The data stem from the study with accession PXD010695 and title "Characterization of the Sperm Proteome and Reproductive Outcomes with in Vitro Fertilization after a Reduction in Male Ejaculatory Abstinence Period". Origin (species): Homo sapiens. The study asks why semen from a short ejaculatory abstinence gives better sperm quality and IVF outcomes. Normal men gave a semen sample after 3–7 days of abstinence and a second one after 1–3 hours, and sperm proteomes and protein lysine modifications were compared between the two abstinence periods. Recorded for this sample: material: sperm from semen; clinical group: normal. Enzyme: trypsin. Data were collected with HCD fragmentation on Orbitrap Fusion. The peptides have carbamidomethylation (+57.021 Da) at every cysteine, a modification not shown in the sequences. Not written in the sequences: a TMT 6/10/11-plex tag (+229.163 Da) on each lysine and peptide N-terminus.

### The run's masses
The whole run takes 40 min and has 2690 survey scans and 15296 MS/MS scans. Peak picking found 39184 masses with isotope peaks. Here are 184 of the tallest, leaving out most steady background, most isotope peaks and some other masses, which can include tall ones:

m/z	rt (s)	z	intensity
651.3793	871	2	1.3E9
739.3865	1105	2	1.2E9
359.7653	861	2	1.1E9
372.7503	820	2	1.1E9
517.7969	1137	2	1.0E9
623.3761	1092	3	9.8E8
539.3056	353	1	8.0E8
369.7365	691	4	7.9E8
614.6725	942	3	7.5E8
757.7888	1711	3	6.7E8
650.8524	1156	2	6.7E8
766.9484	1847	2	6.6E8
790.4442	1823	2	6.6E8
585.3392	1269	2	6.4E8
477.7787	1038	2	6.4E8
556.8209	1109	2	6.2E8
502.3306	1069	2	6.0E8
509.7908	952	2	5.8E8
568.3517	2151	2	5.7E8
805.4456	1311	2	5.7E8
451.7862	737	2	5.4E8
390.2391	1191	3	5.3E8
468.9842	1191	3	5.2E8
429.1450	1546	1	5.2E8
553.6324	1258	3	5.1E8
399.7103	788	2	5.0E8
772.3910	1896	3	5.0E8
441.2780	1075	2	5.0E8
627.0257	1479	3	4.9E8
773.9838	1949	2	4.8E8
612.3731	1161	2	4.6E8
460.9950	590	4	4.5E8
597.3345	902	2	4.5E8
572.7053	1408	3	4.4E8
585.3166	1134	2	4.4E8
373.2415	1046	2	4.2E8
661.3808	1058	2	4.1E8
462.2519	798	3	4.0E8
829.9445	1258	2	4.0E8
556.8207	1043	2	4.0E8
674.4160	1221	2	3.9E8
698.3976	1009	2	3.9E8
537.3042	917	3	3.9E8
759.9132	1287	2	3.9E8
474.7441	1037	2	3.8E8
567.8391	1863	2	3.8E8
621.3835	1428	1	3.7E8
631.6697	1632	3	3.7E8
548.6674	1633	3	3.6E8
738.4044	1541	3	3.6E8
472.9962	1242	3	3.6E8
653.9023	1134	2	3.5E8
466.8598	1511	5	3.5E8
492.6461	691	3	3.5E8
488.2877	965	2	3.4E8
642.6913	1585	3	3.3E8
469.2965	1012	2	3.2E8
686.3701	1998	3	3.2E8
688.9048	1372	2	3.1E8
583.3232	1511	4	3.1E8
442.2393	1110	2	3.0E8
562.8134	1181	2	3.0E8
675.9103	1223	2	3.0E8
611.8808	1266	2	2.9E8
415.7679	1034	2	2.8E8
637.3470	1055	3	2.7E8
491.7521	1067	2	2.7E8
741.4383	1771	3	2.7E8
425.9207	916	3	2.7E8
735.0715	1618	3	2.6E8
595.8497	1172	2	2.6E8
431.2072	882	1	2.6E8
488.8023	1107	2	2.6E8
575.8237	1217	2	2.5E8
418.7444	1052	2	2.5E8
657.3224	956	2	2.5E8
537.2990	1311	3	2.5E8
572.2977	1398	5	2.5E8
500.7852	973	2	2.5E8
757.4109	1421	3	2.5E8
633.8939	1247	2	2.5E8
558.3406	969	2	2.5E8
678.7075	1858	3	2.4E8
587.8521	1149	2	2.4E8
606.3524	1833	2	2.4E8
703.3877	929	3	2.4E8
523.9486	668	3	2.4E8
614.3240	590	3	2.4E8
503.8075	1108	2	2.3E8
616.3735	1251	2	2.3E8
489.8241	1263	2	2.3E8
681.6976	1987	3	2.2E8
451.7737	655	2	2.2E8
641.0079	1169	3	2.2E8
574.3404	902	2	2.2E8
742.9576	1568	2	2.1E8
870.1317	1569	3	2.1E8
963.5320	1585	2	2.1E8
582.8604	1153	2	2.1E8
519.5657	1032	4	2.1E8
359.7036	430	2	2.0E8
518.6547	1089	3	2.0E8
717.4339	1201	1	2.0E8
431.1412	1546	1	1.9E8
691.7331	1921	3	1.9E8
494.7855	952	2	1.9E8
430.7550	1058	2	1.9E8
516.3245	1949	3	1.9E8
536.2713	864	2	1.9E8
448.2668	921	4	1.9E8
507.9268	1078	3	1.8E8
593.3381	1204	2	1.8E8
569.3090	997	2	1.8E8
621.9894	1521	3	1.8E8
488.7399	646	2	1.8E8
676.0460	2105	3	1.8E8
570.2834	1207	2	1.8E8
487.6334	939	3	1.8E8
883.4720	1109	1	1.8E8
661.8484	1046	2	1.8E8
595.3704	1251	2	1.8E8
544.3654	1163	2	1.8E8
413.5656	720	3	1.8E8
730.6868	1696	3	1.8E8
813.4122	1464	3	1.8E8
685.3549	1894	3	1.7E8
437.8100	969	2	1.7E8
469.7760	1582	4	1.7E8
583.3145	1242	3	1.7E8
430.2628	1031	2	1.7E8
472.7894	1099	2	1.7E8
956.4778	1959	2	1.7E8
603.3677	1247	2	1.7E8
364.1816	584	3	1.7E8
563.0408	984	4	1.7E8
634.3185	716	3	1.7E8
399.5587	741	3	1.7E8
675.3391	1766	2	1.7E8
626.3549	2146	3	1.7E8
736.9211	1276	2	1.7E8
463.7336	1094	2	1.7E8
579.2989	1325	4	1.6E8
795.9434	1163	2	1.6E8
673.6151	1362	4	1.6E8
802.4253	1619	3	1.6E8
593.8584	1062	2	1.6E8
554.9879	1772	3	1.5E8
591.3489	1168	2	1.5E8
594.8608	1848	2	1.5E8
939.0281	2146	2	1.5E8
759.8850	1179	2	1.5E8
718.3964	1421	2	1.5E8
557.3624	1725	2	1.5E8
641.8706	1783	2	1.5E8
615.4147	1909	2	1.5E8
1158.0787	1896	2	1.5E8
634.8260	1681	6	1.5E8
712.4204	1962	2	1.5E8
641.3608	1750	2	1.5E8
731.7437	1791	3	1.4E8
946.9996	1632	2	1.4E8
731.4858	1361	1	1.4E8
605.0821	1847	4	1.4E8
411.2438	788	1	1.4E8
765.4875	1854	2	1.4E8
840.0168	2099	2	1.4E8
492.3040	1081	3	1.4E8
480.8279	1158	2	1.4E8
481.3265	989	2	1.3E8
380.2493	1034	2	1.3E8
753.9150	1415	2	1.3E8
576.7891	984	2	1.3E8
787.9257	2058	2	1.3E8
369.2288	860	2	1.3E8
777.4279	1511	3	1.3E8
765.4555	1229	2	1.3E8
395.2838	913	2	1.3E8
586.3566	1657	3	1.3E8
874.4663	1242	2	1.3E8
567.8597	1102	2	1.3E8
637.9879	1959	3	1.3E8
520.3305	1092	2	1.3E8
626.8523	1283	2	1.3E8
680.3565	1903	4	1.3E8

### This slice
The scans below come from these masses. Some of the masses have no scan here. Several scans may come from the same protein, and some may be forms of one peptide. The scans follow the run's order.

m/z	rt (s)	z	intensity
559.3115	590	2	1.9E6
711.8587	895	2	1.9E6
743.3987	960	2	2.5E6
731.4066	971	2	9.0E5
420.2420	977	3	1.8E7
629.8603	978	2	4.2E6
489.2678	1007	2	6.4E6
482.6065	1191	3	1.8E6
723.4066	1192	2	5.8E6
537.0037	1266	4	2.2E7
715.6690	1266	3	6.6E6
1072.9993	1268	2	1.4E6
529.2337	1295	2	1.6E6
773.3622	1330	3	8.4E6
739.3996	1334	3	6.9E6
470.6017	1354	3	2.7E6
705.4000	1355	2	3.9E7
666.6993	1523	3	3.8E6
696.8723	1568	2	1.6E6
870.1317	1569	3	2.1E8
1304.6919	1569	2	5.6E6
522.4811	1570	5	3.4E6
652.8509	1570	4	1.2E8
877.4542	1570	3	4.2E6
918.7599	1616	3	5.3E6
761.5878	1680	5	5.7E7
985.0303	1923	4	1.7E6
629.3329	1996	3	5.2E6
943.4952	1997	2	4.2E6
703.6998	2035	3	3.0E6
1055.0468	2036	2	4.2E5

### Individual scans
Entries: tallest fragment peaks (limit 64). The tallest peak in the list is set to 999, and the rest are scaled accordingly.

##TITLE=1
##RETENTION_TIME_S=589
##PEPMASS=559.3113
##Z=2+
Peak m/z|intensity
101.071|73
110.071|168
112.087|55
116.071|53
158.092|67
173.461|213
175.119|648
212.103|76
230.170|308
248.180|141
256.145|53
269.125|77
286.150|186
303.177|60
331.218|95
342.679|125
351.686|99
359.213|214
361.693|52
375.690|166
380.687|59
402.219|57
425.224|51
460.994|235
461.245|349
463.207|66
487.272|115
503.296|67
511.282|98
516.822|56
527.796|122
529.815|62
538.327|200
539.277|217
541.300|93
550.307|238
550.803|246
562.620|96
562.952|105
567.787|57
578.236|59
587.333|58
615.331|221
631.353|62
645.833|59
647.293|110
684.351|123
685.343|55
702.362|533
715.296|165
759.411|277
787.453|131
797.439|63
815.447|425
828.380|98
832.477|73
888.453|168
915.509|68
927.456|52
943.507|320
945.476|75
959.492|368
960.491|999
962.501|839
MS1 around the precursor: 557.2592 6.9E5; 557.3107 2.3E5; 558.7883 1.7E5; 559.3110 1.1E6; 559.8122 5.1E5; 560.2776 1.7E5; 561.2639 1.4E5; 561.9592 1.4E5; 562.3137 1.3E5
Proposed peptide: EQQSLQR
Estimated confidence: 0.99
Protein: Transport and Golgi organization protein 1 homolog (MIA3, Q5JRA6)
Marked peaks:
y1+ 175.119
y2+ 303.177
y4+ 503.296
y5+ 631.353
y6+ 759.411
b1+ 359.213
b2+ 487.272
b3+ 615.331
b4+ 702.362
b5+ 815.447
b6+ 943.507
y1-NH3+ 158.092
y2-NH3+ 286.150
b4-H2O+ 684.351
b4-NH3+ 685.343
b5-H2O+ 797.439
a1+ 331.218
a3+ 587.333
a5+ 787.453
a6+ 915.509
precursor-H2O++ 550.307
precursor-NH3++ 550.803
Imm-Q 101.071
Imm-R-NH3 112.087
cleaved tag 230.170

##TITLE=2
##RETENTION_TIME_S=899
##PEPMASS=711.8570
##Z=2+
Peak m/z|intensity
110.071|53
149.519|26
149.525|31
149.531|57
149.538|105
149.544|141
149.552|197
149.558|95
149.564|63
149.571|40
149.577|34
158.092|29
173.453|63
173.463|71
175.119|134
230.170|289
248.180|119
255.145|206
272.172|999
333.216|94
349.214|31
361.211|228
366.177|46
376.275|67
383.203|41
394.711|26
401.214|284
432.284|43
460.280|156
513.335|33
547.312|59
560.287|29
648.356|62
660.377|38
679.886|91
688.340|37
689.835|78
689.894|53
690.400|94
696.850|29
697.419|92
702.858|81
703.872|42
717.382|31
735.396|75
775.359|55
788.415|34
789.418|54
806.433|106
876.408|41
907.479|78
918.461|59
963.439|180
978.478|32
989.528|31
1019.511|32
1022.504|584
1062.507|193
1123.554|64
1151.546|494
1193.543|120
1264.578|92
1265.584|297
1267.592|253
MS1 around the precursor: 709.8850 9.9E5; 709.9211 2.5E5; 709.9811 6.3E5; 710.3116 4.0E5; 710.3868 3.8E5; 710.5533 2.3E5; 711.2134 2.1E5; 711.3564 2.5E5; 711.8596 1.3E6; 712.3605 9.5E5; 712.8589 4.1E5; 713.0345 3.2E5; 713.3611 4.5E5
Proposed peptide: MVSTSATDEPR
Estimated confidence: 0.99
Protein: Patatin-like phospholipase domain-containing protein 6 (PNPLA6, Q8IY17)
Marked peaks:
y1+ 175.119
y2+ 272.172
y3+ 401.214
y7+ 775.359
y8+ 876.408
y9+ 963.439
y10+ 1062.507
b1+ 361.211
b2+ 460.280
b3+ 547.312
b4+ 648.356
b5+ 735.396
b6+ 806.433
b7+ 907.479
b8+ 1022.504
b9+ 1151.546
y1-NH3+ 158.092
y2-NH3+ 255.145
y3-H2O+ 383.203
b5-H2O+ 717.382
b6-H2O+ 788.415
a1+ 333.216
a2+ 432.284
a9+ 1123.554
precursor-H2O++ 702.858
cleaved tag 230.170

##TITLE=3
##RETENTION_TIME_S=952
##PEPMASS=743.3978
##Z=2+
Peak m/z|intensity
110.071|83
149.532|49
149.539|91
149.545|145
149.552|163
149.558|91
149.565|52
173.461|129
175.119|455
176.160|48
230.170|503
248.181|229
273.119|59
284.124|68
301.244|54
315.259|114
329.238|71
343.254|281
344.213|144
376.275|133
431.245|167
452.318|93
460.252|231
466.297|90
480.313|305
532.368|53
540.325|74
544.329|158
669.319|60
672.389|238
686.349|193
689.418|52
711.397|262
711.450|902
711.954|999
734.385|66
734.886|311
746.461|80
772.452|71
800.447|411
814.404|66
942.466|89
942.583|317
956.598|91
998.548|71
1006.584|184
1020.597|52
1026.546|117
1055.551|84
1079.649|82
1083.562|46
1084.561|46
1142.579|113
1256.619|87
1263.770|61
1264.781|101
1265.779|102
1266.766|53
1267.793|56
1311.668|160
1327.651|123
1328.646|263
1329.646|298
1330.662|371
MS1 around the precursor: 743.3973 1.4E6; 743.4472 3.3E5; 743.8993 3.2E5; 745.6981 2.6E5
Proposed peptide: NSLQQPEGIDR
Estimated confidence: 0.99
Protein: Dual specificity calcium/calmodulin-dependent 3',5'-cyclic nucleotide phosphodiesterase 1A (PDE1A, P54750)
Marked peaks:
y1+ 175.119
y4+ 460.252
y6+ 686.349
y7+ 814.404
y8+ 942.466
y9+ 1055.551
y10+ 1142.579
b1+ 344.213
b2+ 431.245
b3+ 544.329
b4+ 672.389
b5+ 800.447
b7+ 1026.546
b8+ 1083.562
b10+ 1311.668
y2-NH3+ 273.119
y6-NH3+ 669.319
a5+ 772.452
a7+ 998.548
precursor-H2O++ 734.385
precursor-NH3++ 734.886
int. PEG 284.124
cleaved tag 230.170
b8+ M+1 1084.561

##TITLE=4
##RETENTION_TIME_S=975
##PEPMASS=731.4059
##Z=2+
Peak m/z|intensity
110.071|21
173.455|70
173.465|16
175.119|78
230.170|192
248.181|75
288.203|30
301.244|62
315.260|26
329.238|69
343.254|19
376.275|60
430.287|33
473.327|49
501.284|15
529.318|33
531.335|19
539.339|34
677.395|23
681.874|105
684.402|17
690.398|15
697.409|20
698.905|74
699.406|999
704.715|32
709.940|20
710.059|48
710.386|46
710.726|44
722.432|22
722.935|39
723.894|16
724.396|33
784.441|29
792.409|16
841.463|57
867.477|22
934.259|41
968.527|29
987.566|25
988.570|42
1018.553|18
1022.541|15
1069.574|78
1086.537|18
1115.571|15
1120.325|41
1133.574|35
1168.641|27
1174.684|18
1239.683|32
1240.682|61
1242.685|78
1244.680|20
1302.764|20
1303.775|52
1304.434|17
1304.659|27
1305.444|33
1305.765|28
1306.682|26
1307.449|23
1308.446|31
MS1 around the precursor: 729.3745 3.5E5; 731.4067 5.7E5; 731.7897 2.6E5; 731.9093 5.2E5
Proposed peptide: VTTM(ox)SSAYK
Estimated confidence: 0.90
Protein: E3 ubiquitin-protein ligase TRIM36 (TRIM36, Q9NQ86)
Marked peaks:
y1+ 376.275
y2+ 539.339
y4+ 697.409
y5+ 784.441
y8+ 1133.574
b1+ 329.238
b2+ 430.287
b3+ 531.335
b8+ 1086.537
y6-CH4SO+ 867.477
y7-CH4SO+ 968.527
y8-CH4SO+ 1069.574
y8-H2O+ 1115.571
b8-CH4SO+ 1022.541
a1+ 301.244
precursor-CH4SO++ 699.406
cleaved tag 230.170

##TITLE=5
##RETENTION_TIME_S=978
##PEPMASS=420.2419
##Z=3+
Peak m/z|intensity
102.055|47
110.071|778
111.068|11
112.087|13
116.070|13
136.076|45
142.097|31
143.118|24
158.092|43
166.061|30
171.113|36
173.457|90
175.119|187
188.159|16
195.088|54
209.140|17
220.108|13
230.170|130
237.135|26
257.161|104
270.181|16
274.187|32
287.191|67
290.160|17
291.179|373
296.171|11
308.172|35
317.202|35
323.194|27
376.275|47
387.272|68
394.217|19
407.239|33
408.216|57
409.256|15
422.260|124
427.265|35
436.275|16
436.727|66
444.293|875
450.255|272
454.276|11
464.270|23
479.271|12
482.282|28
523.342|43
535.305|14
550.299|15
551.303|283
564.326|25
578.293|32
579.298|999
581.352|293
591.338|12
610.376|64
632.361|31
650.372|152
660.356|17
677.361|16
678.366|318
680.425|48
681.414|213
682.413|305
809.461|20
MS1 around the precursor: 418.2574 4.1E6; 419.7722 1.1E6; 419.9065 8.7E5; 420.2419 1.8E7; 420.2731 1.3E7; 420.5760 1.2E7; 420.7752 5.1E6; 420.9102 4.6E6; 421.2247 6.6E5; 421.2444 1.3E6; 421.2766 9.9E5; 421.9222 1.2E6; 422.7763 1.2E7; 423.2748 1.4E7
Proposed peptide: GYEVHGIVR
Estimated confidence: 0.99
Protein: GDP-mannose 4,6 dehydratase (GMDS, O60547)
Marked peaks:
y1+ 175.119
y2+ 274.187
y3+ 387.272
y4+ 444.293
y5+ 581.352
y5++ 291.179
y6+ 680.425
y7+ 809.461
b1+ 287.191
b2+ 450.255
b3+ 579.298
b4+ 678.366
b5++ 408.216
b6++ 436.727
y1-NH3+ 158.092
y2-NH3+ 257.161
y4-NH3+ 427.265
y5-NH3+ 564.326
b4-H2O+ 660.356
a2+ 422.260
a3+ 551.303
a4+ 650.372
int. GI-CO 143.118
int. GI 171.113
int. HG 195.088
int. VH-CO 209.140
int. VH 237.135
int. GIV 270.181
int. HGI 308.172
int. VHGI 407.239
Imm-E 102.055
Imm-H 110.071
Imm-R-NH3 112.087
Imm-Y 136.076
cleaved tag 230.170

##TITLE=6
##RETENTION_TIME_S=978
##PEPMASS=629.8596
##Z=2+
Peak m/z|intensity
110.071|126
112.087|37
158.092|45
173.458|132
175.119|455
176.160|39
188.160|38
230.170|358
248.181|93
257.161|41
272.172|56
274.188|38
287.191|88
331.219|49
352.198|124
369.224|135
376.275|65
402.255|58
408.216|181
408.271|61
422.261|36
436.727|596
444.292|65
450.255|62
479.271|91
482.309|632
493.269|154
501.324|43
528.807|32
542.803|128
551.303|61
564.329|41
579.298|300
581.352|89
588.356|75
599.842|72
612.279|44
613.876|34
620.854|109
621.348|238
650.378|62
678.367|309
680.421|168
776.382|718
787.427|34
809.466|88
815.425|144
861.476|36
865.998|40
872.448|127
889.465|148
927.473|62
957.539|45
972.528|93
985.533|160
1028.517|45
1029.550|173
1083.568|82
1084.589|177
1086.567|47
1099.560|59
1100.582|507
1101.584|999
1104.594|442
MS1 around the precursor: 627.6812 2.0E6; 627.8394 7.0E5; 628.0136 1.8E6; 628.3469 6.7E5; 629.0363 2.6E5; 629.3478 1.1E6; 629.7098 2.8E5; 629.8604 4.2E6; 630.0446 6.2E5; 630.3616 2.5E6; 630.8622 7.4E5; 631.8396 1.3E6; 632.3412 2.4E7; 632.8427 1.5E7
The same neutral mass as scan 5, in a different charge state and at about the same time. Recurring here: scan 5's b5++, b6++, y1+, y2+, y4+, y5+, y6+ and y7+.
Proposed peptide: GYEVHGIVR
Estimated confidence: 0.99
Protein: GDP-mannose 4,6 dehydratase (GMDS, O60547)
Marked peaks:
y1+ 175.119
y2+ 274.188
y4+ 444.292
y5+ 581.352
y6+ 680.421
y7+ 809.466
y8+ 972.528
b1+ 287.191
b2+ 450.255
b3+ 579.298
b4+ 678.367
b5+ 815.425
b5++ 408.216
b6+ 872.448
b6++ 436.727
b7+ 985.533
b7++ 493.269
b8++ 542.803
y1-NH3+ 158.092
y2-NH3+ 257.161
y5-NH3+ 564.329
a2+ 422.261
a3+ 551.303
a5+ 787.427
a7+ 957.539
precursor-H2O++ 620.854
precursor-NH3++ 621.348
Imm-H 110.071
Imm-R-NH3 112.087
cleaved tag 230.170
Apparently also in the isolation window: TAVCDIPPR, charge 2, m/z 629.34; its peaks: y2+ 272.172, y3+ 369.224, b2+ 402.255, y4+ 482.309, b3+ 501.324, b5+ 776.382, b6+ 889.465, y8+ 927.473, b8+ 1083.568

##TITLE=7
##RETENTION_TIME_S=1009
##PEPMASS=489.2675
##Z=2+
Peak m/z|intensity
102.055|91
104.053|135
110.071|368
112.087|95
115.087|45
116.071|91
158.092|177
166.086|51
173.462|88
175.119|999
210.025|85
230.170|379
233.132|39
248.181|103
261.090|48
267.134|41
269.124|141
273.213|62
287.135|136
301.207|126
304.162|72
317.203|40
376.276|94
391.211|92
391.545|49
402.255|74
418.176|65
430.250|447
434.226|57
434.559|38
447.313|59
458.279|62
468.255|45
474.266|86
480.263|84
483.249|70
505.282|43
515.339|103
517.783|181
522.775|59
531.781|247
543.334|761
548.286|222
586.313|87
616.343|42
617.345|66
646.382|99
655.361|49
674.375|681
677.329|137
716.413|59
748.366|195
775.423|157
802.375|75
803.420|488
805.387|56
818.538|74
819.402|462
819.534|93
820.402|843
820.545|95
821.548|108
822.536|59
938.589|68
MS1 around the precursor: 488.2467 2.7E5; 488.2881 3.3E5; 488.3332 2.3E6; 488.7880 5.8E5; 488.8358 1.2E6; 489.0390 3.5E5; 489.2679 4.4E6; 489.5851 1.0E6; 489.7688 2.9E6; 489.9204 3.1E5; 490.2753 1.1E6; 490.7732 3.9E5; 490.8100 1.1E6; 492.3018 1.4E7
Proposed peptide: no confident match

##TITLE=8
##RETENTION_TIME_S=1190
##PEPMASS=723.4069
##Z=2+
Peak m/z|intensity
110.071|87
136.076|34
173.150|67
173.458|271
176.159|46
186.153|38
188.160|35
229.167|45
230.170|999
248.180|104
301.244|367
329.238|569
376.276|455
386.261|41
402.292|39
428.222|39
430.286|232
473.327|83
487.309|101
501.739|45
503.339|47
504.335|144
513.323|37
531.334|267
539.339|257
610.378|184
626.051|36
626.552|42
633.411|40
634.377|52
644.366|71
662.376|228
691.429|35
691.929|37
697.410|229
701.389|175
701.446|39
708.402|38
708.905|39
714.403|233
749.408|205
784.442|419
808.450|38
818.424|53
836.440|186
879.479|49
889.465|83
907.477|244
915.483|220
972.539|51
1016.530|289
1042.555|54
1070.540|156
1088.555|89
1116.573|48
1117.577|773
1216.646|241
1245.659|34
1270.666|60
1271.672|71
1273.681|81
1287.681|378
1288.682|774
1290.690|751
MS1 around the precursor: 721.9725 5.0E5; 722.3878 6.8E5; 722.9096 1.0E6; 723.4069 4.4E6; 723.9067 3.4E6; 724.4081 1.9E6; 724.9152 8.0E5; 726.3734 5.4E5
Compared with scan 4, this peptide measures about 16.00 Da lighter. The peaks in common include that scan's b1+, b2+, b3+, y1+, y2+, y4+ and y5+. Moved by the same mass: that scan's b8+ to 1070.540, y8+ to 1117.577.
Proposed peptide: VTTMSSAYK
Estimated confidence: 0.99
Protein: E3 ubiquitin-protein ligase TRIM36 (TRIM36, Q9NQ86)
Marked peaks:
y1+ 376.276
y2+ 539.339
y3+ 610.378
y4+ 697.410
y5+ 784.442
y6+ 915.483
y7+ 1016.530
y8+ 1117.577
b1+ 329.238
b2+ 430.286
b3+ 531.334
b4+ 662.376
b5+ 749.408
b6+ 836.440
b7+ 907.477
b8+ 1070.540
b3-H2O+ 513.323
b4-H2O+ 644.366
b6-H2O+ 818.424
b7-H2O+ 889.465
a1+ 301.244
a2+ 402.292
a3+ 503.339
a4+ 634.377
a6+ 808.450
a7+ 879.479
precursor-H2O++ 714.403
Imm-Y 136.076
cleaved tag 230.170

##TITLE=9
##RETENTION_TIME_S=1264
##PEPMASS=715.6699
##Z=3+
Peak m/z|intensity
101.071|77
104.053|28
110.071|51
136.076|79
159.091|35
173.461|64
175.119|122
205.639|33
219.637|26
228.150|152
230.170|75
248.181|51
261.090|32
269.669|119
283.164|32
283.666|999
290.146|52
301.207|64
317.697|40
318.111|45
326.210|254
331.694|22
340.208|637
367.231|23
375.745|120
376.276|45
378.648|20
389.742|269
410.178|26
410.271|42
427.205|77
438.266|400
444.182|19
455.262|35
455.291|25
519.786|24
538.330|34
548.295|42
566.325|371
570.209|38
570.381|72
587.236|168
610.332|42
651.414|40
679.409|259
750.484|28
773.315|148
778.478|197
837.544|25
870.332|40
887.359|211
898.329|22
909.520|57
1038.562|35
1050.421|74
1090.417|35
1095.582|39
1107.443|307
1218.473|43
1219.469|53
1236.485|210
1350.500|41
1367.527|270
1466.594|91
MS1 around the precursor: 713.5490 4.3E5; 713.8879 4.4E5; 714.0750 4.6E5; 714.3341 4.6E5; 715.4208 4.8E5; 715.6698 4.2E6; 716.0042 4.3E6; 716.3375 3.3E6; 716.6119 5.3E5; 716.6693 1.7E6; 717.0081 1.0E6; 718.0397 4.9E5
Proposed peptide: AHQLVMEGYNWCHDR
Estimated confidence: 0.99
Protein: Serine/threonine-protein phosphatase 2A catalytic subunit alpha isoform (PPP2CA, P67775) (or a close relative)
Marked peaks:
y1+ 175.119
y2+ 290.146
y3+ 427.205
y4+ 587.236
y5+ 773.315
y6+ 887.359
y6++ 444.182
y7+ 1050.421
y8+ 1107.443
y9+ 1236.485
y10+ 1367.527
y11+ 1466.594
b1+ 301.207
b2+ 438.266
b2++ 219.637
b3+ 566.325
b3++ 283.666
b4+ 679.409
b4++ 340.208
b5+ 778.478
b5++ 389.742
b6+ 909.520
b6++ 455.262
b7+ 1038.562
b7++ 519.786
b8+ 1095.582
b8++ 548.295
y3-NH3+ 410.178
y4-NH3+ 570.209
y5-NH3++ 378.648
y6-NH3+ 870.332
y8-NH3+ 1090.417
y9-H2O+ 1218.473
y9-NH3+ 1219.469
y10-NH3+ 1350.500
b4-NH3++ 331.694
a2+ 410.271
a3+ 538.330
a4+ 651.414
a5+ 750.484
int. ME 261.090
int. MEG 318.111
Imm-Q 101.071
Imm-M 104.053
Imm-H 110.071
Imm-Y 136.076
Imm-W 159.091
cleaved tag 230.170

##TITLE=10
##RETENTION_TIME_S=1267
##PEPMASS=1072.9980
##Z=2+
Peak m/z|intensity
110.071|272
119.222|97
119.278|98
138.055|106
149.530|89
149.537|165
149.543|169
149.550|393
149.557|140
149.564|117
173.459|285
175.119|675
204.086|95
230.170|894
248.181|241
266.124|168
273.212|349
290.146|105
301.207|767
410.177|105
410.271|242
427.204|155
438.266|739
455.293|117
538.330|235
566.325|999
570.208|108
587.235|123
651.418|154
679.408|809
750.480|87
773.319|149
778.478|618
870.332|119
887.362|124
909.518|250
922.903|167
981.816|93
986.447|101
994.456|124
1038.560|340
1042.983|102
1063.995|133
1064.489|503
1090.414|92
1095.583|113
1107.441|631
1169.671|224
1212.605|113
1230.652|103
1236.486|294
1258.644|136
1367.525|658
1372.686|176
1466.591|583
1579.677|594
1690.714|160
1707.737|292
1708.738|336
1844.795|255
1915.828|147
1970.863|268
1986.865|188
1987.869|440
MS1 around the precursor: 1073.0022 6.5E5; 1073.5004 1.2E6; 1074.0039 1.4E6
The same neutral mass as scan 9, in a different charge state and at about the same time. The peaks in common include that scan's y3+, y4+, y5+, y6+, y8+, y9+, y10+ and y11+.
Proposed peptide: AHQLVMEGYNWCHDR
Estimated confidence: 0.99
Protein: Serine/threonine-protein phosphatase 2A catalytic subunit alpha isoform (PPP2CA, P67775) (or a close relative)
Marked peaks:
y1+ 175.119
y2+ 290.146
y3+ 427.204
y4+ 587.235
y5+ 773.319
y6+ 887.362
y8+ 1107.441
y9+ 1236.486
y10+ 1367.525
y11+ 1466.591
y12+ 1579.677
y13+ 1707.737
y14+ 1844.795
y14++ 922.903
b1+ 301.207
b2+ 438.266
b3+ 566.325
b4+ 679.408
b5+ 778.478
b6+ 909.518
b7+ 1038.560
b8+ 1095.583
b9+ 1258.644
b10+ 1372.686
y3-NH3+ 410.177
y4-NH3+ 570.208
y6-NH3+ 870.332
y8-NH3+ 1090.414
y13-NH3+ 1690.714
a1+ 273.212
a2+ 410.271
a3+ 538.330
a4+ 651.418
a5+ 750.480
a9+ 1230.652
precursor-H2O++ 1063.995
precursor-NH3++ 1064.489
int. HQ 266.124
Imm-H 110.071
cleaved tag 230.170
y13+ M+1 1708.738

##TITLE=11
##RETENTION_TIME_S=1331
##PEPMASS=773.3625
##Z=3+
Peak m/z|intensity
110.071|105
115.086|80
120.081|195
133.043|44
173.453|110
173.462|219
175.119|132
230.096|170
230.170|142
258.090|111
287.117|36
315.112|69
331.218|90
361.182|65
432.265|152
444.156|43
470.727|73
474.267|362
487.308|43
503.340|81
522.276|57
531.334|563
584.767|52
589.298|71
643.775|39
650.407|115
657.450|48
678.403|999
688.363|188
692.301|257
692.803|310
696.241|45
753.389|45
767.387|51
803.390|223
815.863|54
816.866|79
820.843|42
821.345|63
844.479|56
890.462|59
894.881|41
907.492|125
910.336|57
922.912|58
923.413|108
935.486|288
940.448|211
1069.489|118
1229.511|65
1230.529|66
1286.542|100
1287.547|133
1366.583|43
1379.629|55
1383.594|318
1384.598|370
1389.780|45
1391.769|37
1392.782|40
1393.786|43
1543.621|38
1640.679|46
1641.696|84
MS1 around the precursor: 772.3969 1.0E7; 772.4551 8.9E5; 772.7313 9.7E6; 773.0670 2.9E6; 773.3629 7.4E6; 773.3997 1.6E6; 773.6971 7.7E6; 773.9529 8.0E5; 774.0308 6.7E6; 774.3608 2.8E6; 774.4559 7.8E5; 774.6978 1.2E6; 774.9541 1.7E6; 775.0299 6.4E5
Proposed peptide: TTVFPCPGCEHDVDLGER
Estimated confidence: 0.99
Protein: E3 ubiquitin-protein ligase TRIM36 (TRIM36, Q9NQ86)
Marked peaks:
y1+ 175.119
y3+ 361.182
y4+ 474.267
y5+ 589.298
y6+ 688.363
y7+ 803.390
y8+ 940.448
y8++ 470.727
y9+ 1069.489
y10+ 1229.511
y11+ 1286.542
y11++ 643.775
y12+ 1383.594
y12++ 692.301
y13+ 1543.621
y14+ 1640.679
y14++ 820.843
b1+ 331.218
b2+ 432.265
b3+ 531.334
b4+ 678.403
b6+ 935.486
b12++ 815.863
b14++ 922.912
y8-NH3+ 923.413
a3+ 503.340
a4+ 650.407
a6+ 907.492
int. PC-CO 230.096
int. PC 258.090
int. CPG 315.112
int. PGCE 444.156
int. PGCEHD 696.241
Imm-H 110.071
Imm-F 120.081
Imm-C(cam) 133.043
cleaved tag 230.170
y12++ M+1 692.803
y14++ M+1 821.345
y11+ M+1 1287.547
y12+ M+1 1384.598
y14+ M+1 1641.696

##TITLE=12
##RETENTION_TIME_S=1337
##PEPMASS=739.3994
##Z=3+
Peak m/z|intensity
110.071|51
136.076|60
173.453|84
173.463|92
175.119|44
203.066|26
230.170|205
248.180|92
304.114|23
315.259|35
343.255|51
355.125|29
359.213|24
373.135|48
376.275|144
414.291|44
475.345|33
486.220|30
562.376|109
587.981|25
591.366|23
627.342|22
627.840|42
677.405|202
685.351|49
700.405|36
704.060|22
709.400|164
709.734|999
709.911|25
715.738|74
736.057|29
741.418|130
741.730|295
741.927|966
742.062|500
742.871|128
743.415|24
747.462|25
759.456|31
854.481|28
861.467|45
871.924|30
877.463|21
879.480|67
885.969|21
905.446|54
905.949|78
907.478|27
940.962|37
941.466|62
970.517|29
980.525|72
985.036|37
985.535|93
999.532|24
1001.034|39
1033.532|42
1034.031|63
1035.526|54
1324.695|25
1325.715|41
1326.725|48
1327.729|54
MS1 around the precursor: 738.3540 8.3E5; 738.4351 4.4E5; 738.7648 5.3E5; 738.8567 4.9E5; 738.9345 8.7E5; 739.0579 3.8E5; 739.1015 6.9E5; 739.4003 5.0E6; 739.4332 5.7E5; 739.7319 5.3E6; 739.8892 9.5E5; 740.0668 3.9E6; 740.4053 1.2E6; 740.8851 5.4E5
Proposed peptide: no peptide assigned

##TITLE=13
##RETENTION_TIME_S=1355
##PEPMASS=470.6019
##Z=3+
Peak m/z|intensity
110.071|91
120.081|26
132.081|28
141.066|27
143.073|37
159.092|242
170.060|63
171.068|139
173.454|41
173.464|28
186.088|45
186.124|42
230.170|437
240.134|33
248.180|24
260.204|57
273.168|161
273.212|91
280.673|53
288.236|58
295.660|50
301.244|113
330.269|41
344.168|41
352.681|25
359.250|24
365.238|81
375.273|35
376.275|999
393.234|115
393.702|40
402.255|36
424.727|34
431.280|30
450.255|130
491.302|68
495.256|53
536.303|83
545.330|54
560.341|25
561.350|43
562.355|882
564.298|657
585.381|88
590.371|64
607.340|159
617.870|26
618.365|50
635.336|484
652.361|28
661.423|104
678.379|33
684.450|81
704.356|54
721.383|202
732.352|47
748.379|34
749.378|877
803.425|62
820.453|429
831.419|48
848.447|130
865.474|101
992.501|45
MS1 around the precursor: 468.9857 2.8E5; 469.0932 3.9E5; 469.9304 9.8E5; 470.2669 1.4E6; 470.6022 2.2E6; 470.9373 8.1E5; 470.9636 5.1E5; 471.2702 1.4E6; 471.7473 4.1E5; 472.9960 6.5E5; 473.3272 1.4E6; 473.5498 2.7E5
Proposed peptide: YGNANVWK
Estimated confidence: 0.99
Protein: Serine/threonine-protein phosphatase 2A catalytic subunit alpha isoform (PPP2CA, P67775) (or a close relative)
Marked peaks:
y1+ 376.275
y2+ 562.355
y3+ 661.423
b1+ 393.234
b2+ 450.255
b3+ 564.298
b4+ 635.336
b5+ 749.378
b6+ 848.447
y1-NH3+ 359.250
y2-NH3+ 545.330
y2-NH3++ 273.168
b5-NH3+ 732.352
b6-NH3+ 831.419
a1+ 365.238
a3+ 536.303
a4+ 607.340
a5+ 721.383
a6+ 820.453
int. NA 186.088
Imm-W 159.092
cleaved tag 230.170

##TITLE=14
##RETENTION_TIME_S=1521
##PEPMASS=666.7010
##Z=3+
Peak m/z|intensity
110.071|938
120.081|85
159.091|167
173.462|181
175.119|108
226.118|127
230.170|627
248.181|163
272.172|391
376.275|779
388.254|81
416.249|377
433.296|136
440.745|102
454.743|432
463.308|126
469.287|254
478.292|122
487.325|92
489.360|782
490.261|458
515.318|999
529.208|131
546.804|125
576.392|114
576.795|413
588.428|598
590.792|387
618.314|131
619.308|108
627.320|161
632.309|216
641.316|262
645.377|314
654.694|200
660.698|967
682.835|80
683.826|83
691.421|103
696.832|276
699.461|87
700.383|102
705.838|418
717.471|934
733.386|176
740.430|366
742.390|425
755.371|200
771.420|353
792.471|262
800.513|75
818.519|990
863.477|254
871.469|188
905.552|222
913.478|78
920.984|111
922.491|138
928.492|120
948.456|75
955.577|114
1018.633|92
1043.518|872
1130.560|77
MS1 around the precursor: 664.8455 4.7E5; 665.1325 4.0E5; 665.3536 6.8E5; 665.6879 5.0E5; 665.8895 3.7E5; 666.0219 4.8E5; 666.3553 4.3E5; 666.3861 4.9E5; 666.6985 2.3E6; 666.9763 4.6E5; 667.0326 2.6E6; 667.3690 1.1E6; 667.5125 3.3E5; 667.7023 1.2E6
Proposed peptide: WVPQMGDHTEVLK
Estimated confidence: 0.99
Protein: Hydroxymethylglutaryl-CoA lyase, mitochondrial (HMGCL, P35914)
Marked peaks:
y1+ 376.275
y2+ 489.360
y3+ 588.428
y4+ 717.471
y5+ 818.519
y6+ 955.577
y6++ 478.292
y11++ 742.390
b1+ 416.249
b2+ 515.318
b4+ 740.430
b5+ 871.469
b6+ 928.492
b7+ 1043.518
b8++ 590.792
b9++ 641.316
b10++ 705.838
b11++ 755.371
y4-H2O+ 699.461
y5-H2O+ 800.513
y6-H2O++ 469.287
y11-H2O++ 733.386
b9-H2O++ 632.309
b10-H2O++ 696.832
a1+ 388.254
a2+ 487.325
precursor-H2O+++ 660.698
int. PQ 226.118
int. PQMGD 529.208
Imm-H 110.071
Imm-W 159.091
cleaved tag 230.170

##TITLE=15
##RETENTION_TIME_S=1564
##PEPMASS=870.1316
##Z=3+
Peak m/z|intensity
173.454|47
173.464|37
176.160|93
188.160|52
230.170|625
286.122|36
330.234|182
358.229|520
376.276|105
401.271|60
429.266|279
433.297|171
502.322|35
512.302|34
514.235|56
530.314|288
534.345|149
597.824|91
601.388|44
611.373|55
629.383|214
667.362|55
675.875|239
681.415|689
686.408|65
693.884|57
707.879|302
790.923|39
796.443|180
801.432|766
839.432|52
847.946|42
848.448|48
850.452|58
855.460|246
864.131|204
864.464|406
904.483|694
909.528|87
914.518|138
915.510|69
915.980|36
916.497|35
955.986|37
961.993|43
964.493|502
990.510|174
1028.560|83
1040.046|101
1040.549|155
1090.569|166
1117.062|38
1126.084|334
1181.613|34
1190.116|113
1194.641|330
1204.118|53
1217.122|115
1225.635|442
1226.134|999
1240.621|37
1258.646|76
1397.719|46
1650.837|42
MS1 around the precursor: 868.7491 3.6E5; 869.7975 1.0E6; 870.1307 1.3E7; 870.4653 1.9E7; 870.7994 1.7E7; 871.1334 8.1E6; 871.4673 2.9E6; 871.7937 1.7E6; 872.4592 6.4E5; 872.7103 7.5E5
Proposed peptide: QATVGDINTERPGMLDFTGK
Estimated confidence: 0.99
Protein: Acyl-CoA-binding protein (DBI, P07108)
Marked peaks:
y1+ 376.276
y2+ 433.297
y3+ 534.345
y4+ 681.415
y5+ 796.443
y6+ 909.528
y9+ 1194.641
y9++ 597.824
y10++ 675.875
y12++ 790.923
y13++ 847.946
y14++ 904.483
y15++ 961.993
y16++ 990.510
y17++ 1040.046
y18++ 1090.569
y19++ 1126.084
b1+ 358.229
b2+ 429.266
b3+ 530.314
b4+ 629.383
b5+ 686.408
b6+ 801.432
b7+ 914.518
b8+ 1028.560
b10+ 1258.646
b11++ 707.879
b16++ 964.493
b19++ 1117.062
y10-NH3++ 667.362
y13-NH3++ 839.432
b3-H2O+ 512.302
b4-H2O+ 611.373
b11-NH3+ 1397.719
b16-NH3++ 955.986
a1+ 330.234
a2+ 401.271
a3+ 502.322
a4+ 601.388
precursor-H2O+++ 864.131
precursor-NH3+++ 864.464
int. PGM 286.122
int. PGMLD 514.235
cleaved tag 230.170
y13++ M+1 848.448
y17++ M+1 1040.549

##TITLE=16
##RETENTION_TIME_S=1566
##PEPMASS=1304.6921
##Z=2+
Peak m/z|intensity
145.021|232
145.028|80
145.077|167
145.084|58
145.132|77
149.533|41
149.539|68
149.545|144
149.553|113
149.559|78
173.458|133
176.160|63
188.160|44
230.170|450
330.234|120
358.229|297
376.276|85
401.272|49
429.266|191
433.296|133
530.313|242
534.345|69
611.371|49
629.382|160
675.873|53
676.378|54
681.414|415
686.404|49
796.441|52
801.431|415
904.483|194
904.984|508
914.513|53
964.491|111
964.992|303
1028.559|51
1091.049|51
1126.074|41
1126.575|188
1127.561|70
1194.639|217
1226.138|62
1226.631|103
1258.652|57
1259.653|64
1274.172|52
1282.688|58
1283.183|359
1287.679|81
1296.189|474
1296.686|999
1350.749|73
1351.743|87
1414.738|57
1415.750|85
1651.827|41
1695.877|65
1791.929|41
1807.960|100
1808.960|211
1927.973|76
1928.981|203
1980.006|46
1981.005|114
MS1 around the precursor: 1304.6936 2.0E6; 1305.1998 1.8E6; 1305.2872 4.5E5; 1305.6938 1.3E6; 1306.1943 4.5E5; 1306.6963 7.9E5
The same neutral mass as scan 15, at another charge and at about the same time. Recurring here: scan 15's y2+, y3+, y4+, y5+, y9+, y10++, y14++ and y19++.
Proposed peptide: QATVGDINTERPGMLDFTGK
Estimated confidence: 0.99
Protein: Acyl-CoA-binding protein (DBI, P07108)
Marked peaks:
y1+ 376.276
y2+ 433.296
y3+ 534.345
y4+ 681.414
y5+ 796.441
y9+ 1194.639
y10+ 1350.749
y10++ 675.873
y14+ 1807.960
y14++ 904.483
y16+ 1980.006
y19++ 1126.074
b1+ 358.229
b2+ 429.266
b3+ 530.313
b4+ 629.382
b5+ 686.404
b6+ 801.431
b7+ 914.513
b8+ 1028.559
b10+ 1258.652
b11+ 1414.738
b16+ 1927.973
b16++ 964.491
b4-H2O+ 611.371
a1+ 330.234
a2+ 401.272
precursor-NH3++ 1296.189
cleaved tag 230.170
y10++ M+1 676.378
b10+ M+1 1259.653
precursor-NH3++ M+1 1296.686
y10+ M+1 1351.743
b11+ M+1 1415.750
y14+ M+1 1808.960

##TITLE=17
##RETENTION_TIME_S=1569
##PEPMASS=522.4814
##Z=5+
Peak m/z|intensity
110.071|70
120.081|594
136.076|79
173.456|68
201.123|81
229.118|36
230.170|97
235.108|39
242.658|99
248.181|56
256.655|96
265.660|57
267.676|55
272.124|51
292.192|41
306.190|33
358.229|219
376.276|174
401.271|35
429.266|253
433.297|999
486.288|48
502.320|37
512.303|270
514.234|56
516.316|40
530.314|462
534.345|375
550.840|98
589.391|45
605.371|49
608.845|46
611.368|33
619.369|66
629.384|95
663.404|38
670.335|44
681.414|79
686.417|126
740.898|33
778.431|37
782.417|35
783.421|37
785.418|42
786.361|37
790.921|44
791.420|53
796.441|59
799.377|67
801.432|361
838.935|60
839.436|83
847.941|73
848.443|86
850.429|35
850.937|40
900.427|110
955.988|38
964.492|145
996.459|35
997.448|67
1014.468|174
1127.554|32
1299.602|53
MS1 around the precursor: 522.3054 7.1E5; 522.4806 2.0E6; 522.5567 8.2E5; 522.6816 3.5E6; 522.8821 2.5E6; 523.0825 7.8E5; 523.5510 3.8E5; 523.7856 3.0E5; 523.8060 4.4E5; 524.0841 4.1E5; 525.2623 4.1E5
The same neutral mass as scan 16, in a different charge state and at about the same time. The peaks in common include scan 16's b4+, b6+, b16++, y1+, y2+, y3+, y4+ and y5+.
Proposed peptide: QATVGDINTERPGMLDFTGK
Estimated confidence: 0.99
Protein: Acyl-CoA-binding protein (DBI, P07108)
Marked peaks:
y1+ 376.276
y2+ 433.297
y3+ 534.345
y3++ 267.676
y4+ 681.414
y5+ 796.441
y12++ 790.921
y13++ 847.941
b1+ 358.229
b2+ 429.266
b3+ 530.314
b4+ 629.384
b6+ 801.432
b14++ 850.429
b16++ 964.492
y4-H2O+ 663.404
y5-H2O+ 778.431
y13-H2O++ 838.935
b3-H2O+ 512.303
b4-H2O+ 611.368
b6-H2O+ 783.421
a2+ 401.271
a3+ 502.320
int. TV 201.123
int. DI 229.118
int. VGD 272.124
int. PGMLD 514.234
Imm-F 120.081
cleaved tag 230.170
y12++ M+1 791.420
y13-H2O++ M+1 839.436
y13++ M+1 848.443
b14++ M+1 850.937

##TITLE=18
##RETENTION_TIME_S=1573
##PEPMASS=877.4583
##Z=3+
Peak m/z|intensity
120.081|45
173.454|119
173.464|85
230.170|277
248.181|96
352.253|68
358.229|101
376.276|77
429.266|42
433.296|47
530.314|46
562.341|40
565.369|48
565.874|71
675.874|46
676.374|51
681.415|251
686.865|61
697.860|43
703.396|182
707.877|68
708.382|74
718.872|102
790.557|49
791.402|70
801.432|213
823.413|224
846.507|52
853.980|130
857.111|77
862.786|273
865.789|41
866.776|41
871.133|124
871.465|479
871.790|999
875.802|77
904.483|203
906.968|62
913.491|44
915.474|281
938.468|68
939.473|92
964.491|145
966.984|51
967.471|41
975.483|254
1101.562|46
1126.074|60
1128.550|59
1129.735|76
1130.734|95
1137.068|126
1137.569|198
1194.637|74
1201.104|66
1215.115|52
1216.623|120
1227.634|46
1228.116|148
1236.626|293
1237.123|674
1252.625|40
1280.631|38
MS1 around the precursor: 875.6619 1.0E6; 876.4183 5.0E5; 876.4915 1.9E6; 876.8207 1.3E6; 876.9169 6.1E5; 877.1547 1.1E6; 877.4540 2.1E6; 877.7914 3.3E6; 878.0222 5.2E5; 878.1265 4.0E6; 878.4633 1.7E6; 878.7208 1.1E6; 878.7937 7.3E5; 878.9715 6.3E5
Proposed peptide: QATVGDINTERPGMLDFTGK plus a sodium ion in place of a proton (+21.982 Da), site not determined
Estimated confidence: 0.40
Protein: Acyl-CoA-binding protein (DBI, P07108), if the peptide is right
Marked peaks:
y1+ 376.276
y2+ 433.296
y4+ 681.415
y9+ 1194.637
y10++ 675.874
y14++ 904.483
y18++ 1101.562
y19++ 1137.068
b1+ 358.229
b2+ 429.266
b3+ 530.314
b6+ 823.413
b10+ 1280.631
b11++ 718.872
b16++ 975.483
precursor-NH3+++ 871.790
Imm-F 120.081
cleaved tag 230.170
y10++ M+1 676.374
y19++ M+1 1137.569

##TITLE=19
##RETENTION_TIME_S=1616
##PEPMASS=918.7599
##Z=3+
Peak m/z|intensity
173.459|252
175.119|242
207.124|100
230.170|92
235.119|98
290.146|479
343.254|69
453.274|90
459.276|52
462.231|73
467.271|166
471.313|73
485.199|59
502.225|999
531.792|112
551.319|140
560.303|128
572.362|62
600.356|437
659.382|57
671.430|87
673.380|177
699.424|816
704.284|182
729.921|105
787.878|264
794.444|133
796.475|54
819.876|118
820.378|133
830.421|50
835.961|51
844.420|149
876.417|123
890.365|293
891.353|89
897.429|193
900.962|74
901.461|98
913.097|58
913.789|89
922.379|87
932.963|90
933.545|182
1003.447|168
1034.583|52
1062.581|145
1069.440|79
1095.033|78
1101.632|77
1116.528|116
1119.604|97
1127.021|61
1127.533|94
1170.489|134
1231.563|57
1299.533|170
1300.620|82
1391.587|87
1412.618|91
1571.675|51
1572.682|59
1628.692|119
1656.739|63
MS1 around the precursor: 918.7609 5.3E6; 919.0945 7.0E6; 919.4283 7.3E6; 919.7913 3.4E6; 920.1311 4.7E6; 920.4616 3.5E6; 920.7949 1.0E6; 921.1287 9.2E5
Proposed peptide: LQEVPHEGPM(ox)CDLLWSDPDDR
Estimated confidence: 0.99
Protein: Serine/threonine-protein phosphatase 2A catalytic subunit alpha isoform (PPP2CA, P67775) (or a close relative)
Marked peaks:
y1+ 175.119
y2+ 290.146
y4+ 502.225
y6+ 704.284
y7+ 890.365
y8+ 1003.447
y9+ 1116.528
y10+ 1231.563
y11+ 1391.587
b1+ 343.254
b2+ 471.313
b3+ 600.356
b4+ 699.424
b5+ 796.475
b6++ 467.271
b7+ 1062.581
b7++ 531.792
b8+ 1119.604
b8++ 560.303
b12++ 819.876
b13++ 876.417
b14++ 932.963
b17++ 1127.021
y4-NH3+ 485.199
y13-CH4SO+ 1571.675
y14-CH4SO+ 1628.692
a3+ 572.362
a4+ 671.430
a7+ 1034.583
precursor-CH4SO+++ 897.429
int. PH-CO 207.124
int. PH 235.119
cleaved tag 230.170
b12++ M+1 820.378
y13-CH4SO+ M+1 1572.682

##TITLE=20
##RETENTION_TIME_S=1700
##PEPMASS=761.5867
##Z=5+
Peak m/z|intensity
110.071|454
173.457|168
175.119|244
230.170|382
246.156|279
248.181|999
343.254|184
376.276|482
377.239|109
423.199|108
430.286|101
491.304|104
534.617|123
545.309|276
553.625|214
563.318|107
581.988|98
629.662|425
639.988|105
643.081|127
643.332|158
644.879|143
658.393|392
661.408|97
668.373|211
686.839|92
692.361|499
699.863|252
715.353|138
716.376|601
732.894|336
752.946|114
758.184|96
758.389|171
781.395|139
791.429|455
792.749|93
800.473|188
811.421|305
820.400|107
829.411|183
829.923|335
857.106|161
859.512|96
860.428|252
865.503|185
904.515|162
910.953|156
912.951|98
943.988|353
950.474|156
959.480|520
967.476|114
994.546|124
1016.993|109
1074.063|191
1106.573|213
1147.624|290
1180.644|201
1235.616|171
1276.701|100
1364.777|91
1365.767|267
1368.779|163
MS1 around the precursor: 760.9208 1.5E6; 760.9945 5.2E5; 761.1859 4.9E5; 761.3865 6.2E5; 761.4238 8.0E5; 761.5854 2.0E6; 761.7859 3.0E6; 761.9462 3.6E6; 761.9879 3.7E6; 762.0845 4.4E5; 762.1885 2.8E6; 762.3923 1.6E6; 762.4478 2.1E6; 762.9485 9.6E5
Proposed peptide: unassigned

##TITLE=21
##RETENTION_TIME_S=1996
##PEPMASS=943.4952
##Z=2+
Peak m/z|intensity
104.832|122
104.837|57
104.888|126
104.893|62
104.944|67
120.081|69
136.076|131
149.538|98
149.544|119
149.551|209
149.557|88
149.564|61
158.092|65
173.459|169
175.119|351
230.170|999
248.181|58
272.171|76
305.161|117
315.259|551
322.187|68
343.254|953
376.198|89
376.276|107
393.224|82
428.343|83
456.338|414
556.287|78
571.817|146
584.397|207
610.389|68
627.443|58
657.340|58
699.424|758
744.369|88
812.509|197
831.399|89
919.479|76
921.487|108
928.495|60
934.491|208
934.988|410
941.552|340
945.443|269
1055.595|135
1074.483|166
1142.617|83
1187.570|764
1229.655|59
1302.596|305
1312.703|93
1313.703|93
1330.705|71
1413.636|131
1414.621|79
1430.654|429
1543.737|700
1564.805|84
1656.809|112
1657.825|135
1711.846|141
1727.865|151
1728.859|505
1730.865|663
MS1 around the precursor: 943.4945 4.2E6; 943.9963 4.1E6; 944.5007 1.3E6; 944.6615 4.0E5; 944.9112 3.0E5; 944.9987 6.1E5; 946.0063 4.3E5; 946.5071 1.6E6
Proposed peptide: IIQDLENSSTYAFR
Estimated confidence: 0.99
Protein: E3 ubiquitin-protein ligase TRIM36 (TRIM36, Q9NQ86)
Marked peaks:
y1+ 175.119
y2+ 322.187
y3+ 393.224
y4+ 556.287
y5+ 657.340
y6+ 744.369
y7+ 831.399
y8+ 945.443
y9+ 1074.483
y10+ 1187.570
y11+ 1302.596
y12+ 1430.654
y13+ 1543.737
b1+ 343.254
b2+ 456.338
b3+ 584.397
b4+ 699.424
b5+ 812.509
b6+ 941.552
b7+ 1055.595
b8+ 1142.617
b9+ 1229.655
b10+ 1330.705
b12+ 1564.805
y1-NH3+ 158.092
y2-NH3+ 305.161
y3-NH3+ 376.198
y12-NH3+ 1413.636
b10-H2O+ 1312.703
a1+ 315.259
a2+ 428.343
precursor-H2O++ 934.491
precursor-NH3++ 934.988
Imm-F 120.081
Imm-Y 136.076
cleaved tag 230.170
b10-H2O+ M+1 1313.703

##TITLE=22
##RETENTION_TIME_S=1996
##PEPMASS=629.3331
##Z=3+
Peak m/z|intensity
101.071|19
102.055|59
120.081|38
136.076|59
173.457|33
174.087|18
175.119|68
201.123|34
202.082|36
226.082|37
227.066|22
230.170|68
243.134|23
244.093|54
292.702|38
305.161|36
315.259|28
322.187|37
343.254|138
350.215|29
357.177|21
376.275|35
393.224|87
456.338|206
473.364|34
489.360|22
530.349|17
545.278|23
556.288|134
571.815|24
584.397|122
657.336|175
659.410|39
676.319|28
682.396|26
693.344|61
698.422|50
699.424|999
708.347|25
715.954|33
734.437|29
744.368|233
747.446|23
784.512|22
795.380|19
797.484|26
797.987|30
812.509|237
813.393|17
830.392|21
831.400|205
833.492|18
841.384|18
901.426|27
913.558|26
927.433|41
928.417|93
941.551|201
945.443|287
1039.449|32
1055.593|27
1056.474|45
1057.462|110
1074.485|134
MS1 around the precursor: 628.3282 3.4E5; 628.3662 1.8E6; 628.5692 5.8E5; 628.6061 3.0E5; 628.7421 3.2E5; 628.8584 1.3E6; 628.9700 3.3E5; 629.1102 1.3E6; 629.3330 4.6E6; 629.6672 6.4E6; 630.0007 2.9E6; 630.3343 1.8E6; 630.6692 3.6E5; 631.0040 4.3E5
The same neutral mass as scan 21, in a different charge state and at about the same time. Recurring here: that scan's y2+, y3+, y4+, y5+, y6+, y7+, y8+ and y9+.
Proposed peptide: IIQDLENSSTYAFR
Estimated confidence: 0.99
Protein: E3 ubiquitin-protein ligase TRIM36 (TRIM36, Q9NQ86)
Marked peaks:
y1+ 175.119
y2+ 322.187
y3+ 393.224
y4+ 556.288
y5+ 657.336
y6+ 744.368
y7+ 831.400
y8+ 945.443
y9+ 1074.485
b1+ 343.254
b2+ 456.338
b3+ 584.397
b4+ 699.424
b5+ 812.509
b6+ 941.551
b7+ 1055.593
y2-NH3+ 305.161
y7-H2O+ 813.393
y8-H2O+ 927.433
y8-NH3+ 928.417
y9-H2O+ 1056.474
y9-NH3+ 1057.462
b4-NH3+ 682.396
a1+ 315.259
a5+ 784.512
a6+ 913.558
int. NS-CO 174.087
int. NS 202.082
int. LE 243.134
int. QD 244.093
int. IQD 357.177
Imm-Q 101.071
Imm-E 102.055
Imm-F 120.081
Imm-Y 136.076
cleaved tag 230.170

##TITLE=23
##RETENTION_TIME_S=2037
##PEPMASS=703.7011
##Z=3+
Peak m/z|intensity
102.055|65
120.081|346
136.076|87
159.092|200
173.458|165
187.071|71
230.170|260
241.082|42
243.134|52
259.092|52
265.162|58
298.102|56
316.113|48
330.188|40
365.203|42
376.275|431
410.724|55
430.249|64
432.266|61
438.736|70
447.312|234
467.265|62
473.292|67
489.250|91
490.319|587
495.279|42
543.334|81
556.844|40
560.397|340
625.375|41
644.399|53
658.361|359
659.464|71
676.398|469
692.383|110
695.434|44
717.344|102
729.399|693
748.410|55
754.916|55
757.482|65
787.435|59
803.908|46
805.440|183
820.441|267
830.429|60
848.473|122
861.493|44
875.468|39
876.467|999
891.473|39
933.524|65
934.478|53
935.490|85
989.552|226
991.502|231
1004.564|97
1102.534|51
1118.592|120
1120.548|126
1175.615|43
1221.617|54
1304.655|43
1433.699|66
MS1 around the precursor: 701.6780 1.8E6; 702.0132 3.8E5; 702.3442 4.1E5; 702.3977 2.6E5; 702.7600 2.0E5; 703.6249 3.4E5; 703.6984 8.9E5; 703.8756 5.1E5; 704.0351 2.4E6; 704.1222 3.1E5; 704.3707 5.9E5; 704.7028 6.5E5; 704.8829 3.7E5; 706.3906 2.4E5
Proposed peptide: EAIDAFIEGEEWNK
Estimated confidence: 0.99
Protein: Intraflagellar transport protein 172 homolog (IFT172, Q9UG01)
Marked peaks:
y1+ 376.275
y2+ 490.319
y3+ 676.398
y4+ 805.440
y5+ 934.478
y6+ 991.502
y7+ 1120.548
b2+ 430.249
b3+ 543.334
b4+ 658.361
b5+ 729.399
b6+ 876.467
b7+ 989.552
b8+ 1118.592
b9+ 1175.615
b10+ 1304.655
b11+ 1433.699
y2-NH3+ 473.292
y3-NH3++ 330.188
y4-H2O+ 787.435
y7-H2O+ 1102.534
a6+ 848.473
int. DA 187.071
int. EE-H2O 241.082
int. IE 243.134
int. EE 259.092
int. EGE-H2O 298.102
int. EGE 316.113
Imm-E 102.055
Imm-F 120.081
Imm-W 159.092
cleaved tag 230.170

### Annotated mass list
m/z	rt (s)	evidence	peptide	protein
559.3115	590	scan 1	EQQSLQR	MIA3
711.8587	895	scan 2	MVSTSATDEPR	PNPLA6
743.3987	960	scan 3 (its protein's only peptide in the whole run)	NSLQQPEGIDR	PDE1A (rests on one peptide)
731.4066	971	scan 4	VTTM(ox)SSAYK	TRIM36
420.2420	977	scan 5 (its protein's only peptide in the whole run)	GYEVHGIVR	GMDS (rests on one peptide)
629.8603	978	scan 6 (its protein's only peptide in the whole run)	GYEVHGIVR	GMDS (rests on one peptide)
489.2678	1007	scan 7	unlabelled	-
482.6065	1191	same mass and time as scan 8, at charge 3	VTTMSSAYK	TRIM36
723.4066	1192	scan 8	VTTMSSAYK	TRIM36
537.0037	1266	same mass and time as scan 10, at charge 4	AHQLVMEGYNWCHDR	PPP2CA (or a close relative)
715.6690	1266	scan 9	AHQLVMEGYNWCHDR	PPP2CA (or a close relative)
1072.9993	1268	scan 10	AHQLVMEGYNWCHDR	PPP2CA (or a close relative)
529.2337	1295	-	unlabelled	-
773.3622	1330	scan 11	TTVFPCPGCEHDVDLGER	TRIM36
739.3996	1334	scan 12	unlabelled	-
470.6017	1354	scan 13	YGNANVWK	PPP2CA (or a close relative)
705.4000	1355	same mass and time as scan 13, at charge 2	YGNANVWK	PPP2CA (or a close relative)
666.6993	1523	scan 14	WVPQMGDHTEVLK	HMGCL
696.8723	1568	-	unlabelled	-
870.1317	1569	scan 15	QATVGDINTERPGMLDFTGK	DBI
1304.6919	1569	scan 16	QATVGDINTERPGMLDFTGK	DBI
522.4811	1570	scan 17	QATVGDINTERPGMLDFTGK	DBI
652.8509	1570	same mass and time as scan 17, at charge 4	QATVGDINTERPGMLDFTGK	DBI
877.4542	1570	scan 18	QATVGDINTERPGMLDFTGK plus a sodium ion in place of a proton (+21.982 Da), site not determined (only a guess)	DBI, if the peptide is right
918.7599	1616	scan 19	LQEVPHEGPM(ox)CDLLWSDPDDR	PPP2CA (or a close relative)
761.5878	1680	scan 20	unlabelled	-
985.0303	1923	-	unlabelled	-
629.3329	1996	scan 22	IIQDLENSSTYAFR	TRIM36
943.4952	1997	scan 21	IIQDLENSSTYAFR	TRIM36
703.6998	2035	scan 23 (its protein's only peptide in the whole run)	EAIDAFIEGEEWNK	IFT172 (rests on one peptide)
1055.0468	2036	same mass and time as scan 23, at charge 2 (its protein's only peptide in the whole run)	EAIDAFIEGEEWNK	IFT172 (rests on one peptide)

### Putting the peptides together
- Scans 4, 8, 11, 21 and 22: 3 peptides of E3 ubiquitin-protein ligase TRIM36 (TRIM36, Q9NQ86). These scans cover residues 110-127, 246-254 and 474-487 of its 728 residues.
- Scans 9, 10, 13 and 19: 3 peptides of Serine/threonine-protein phosphatase 2A catalytic subunit alpha isoform (PPP2CA, P67775). These scans cover residues 137-144, 186-206 and 240-254 of its 309 residues. Each could also come from a close relative.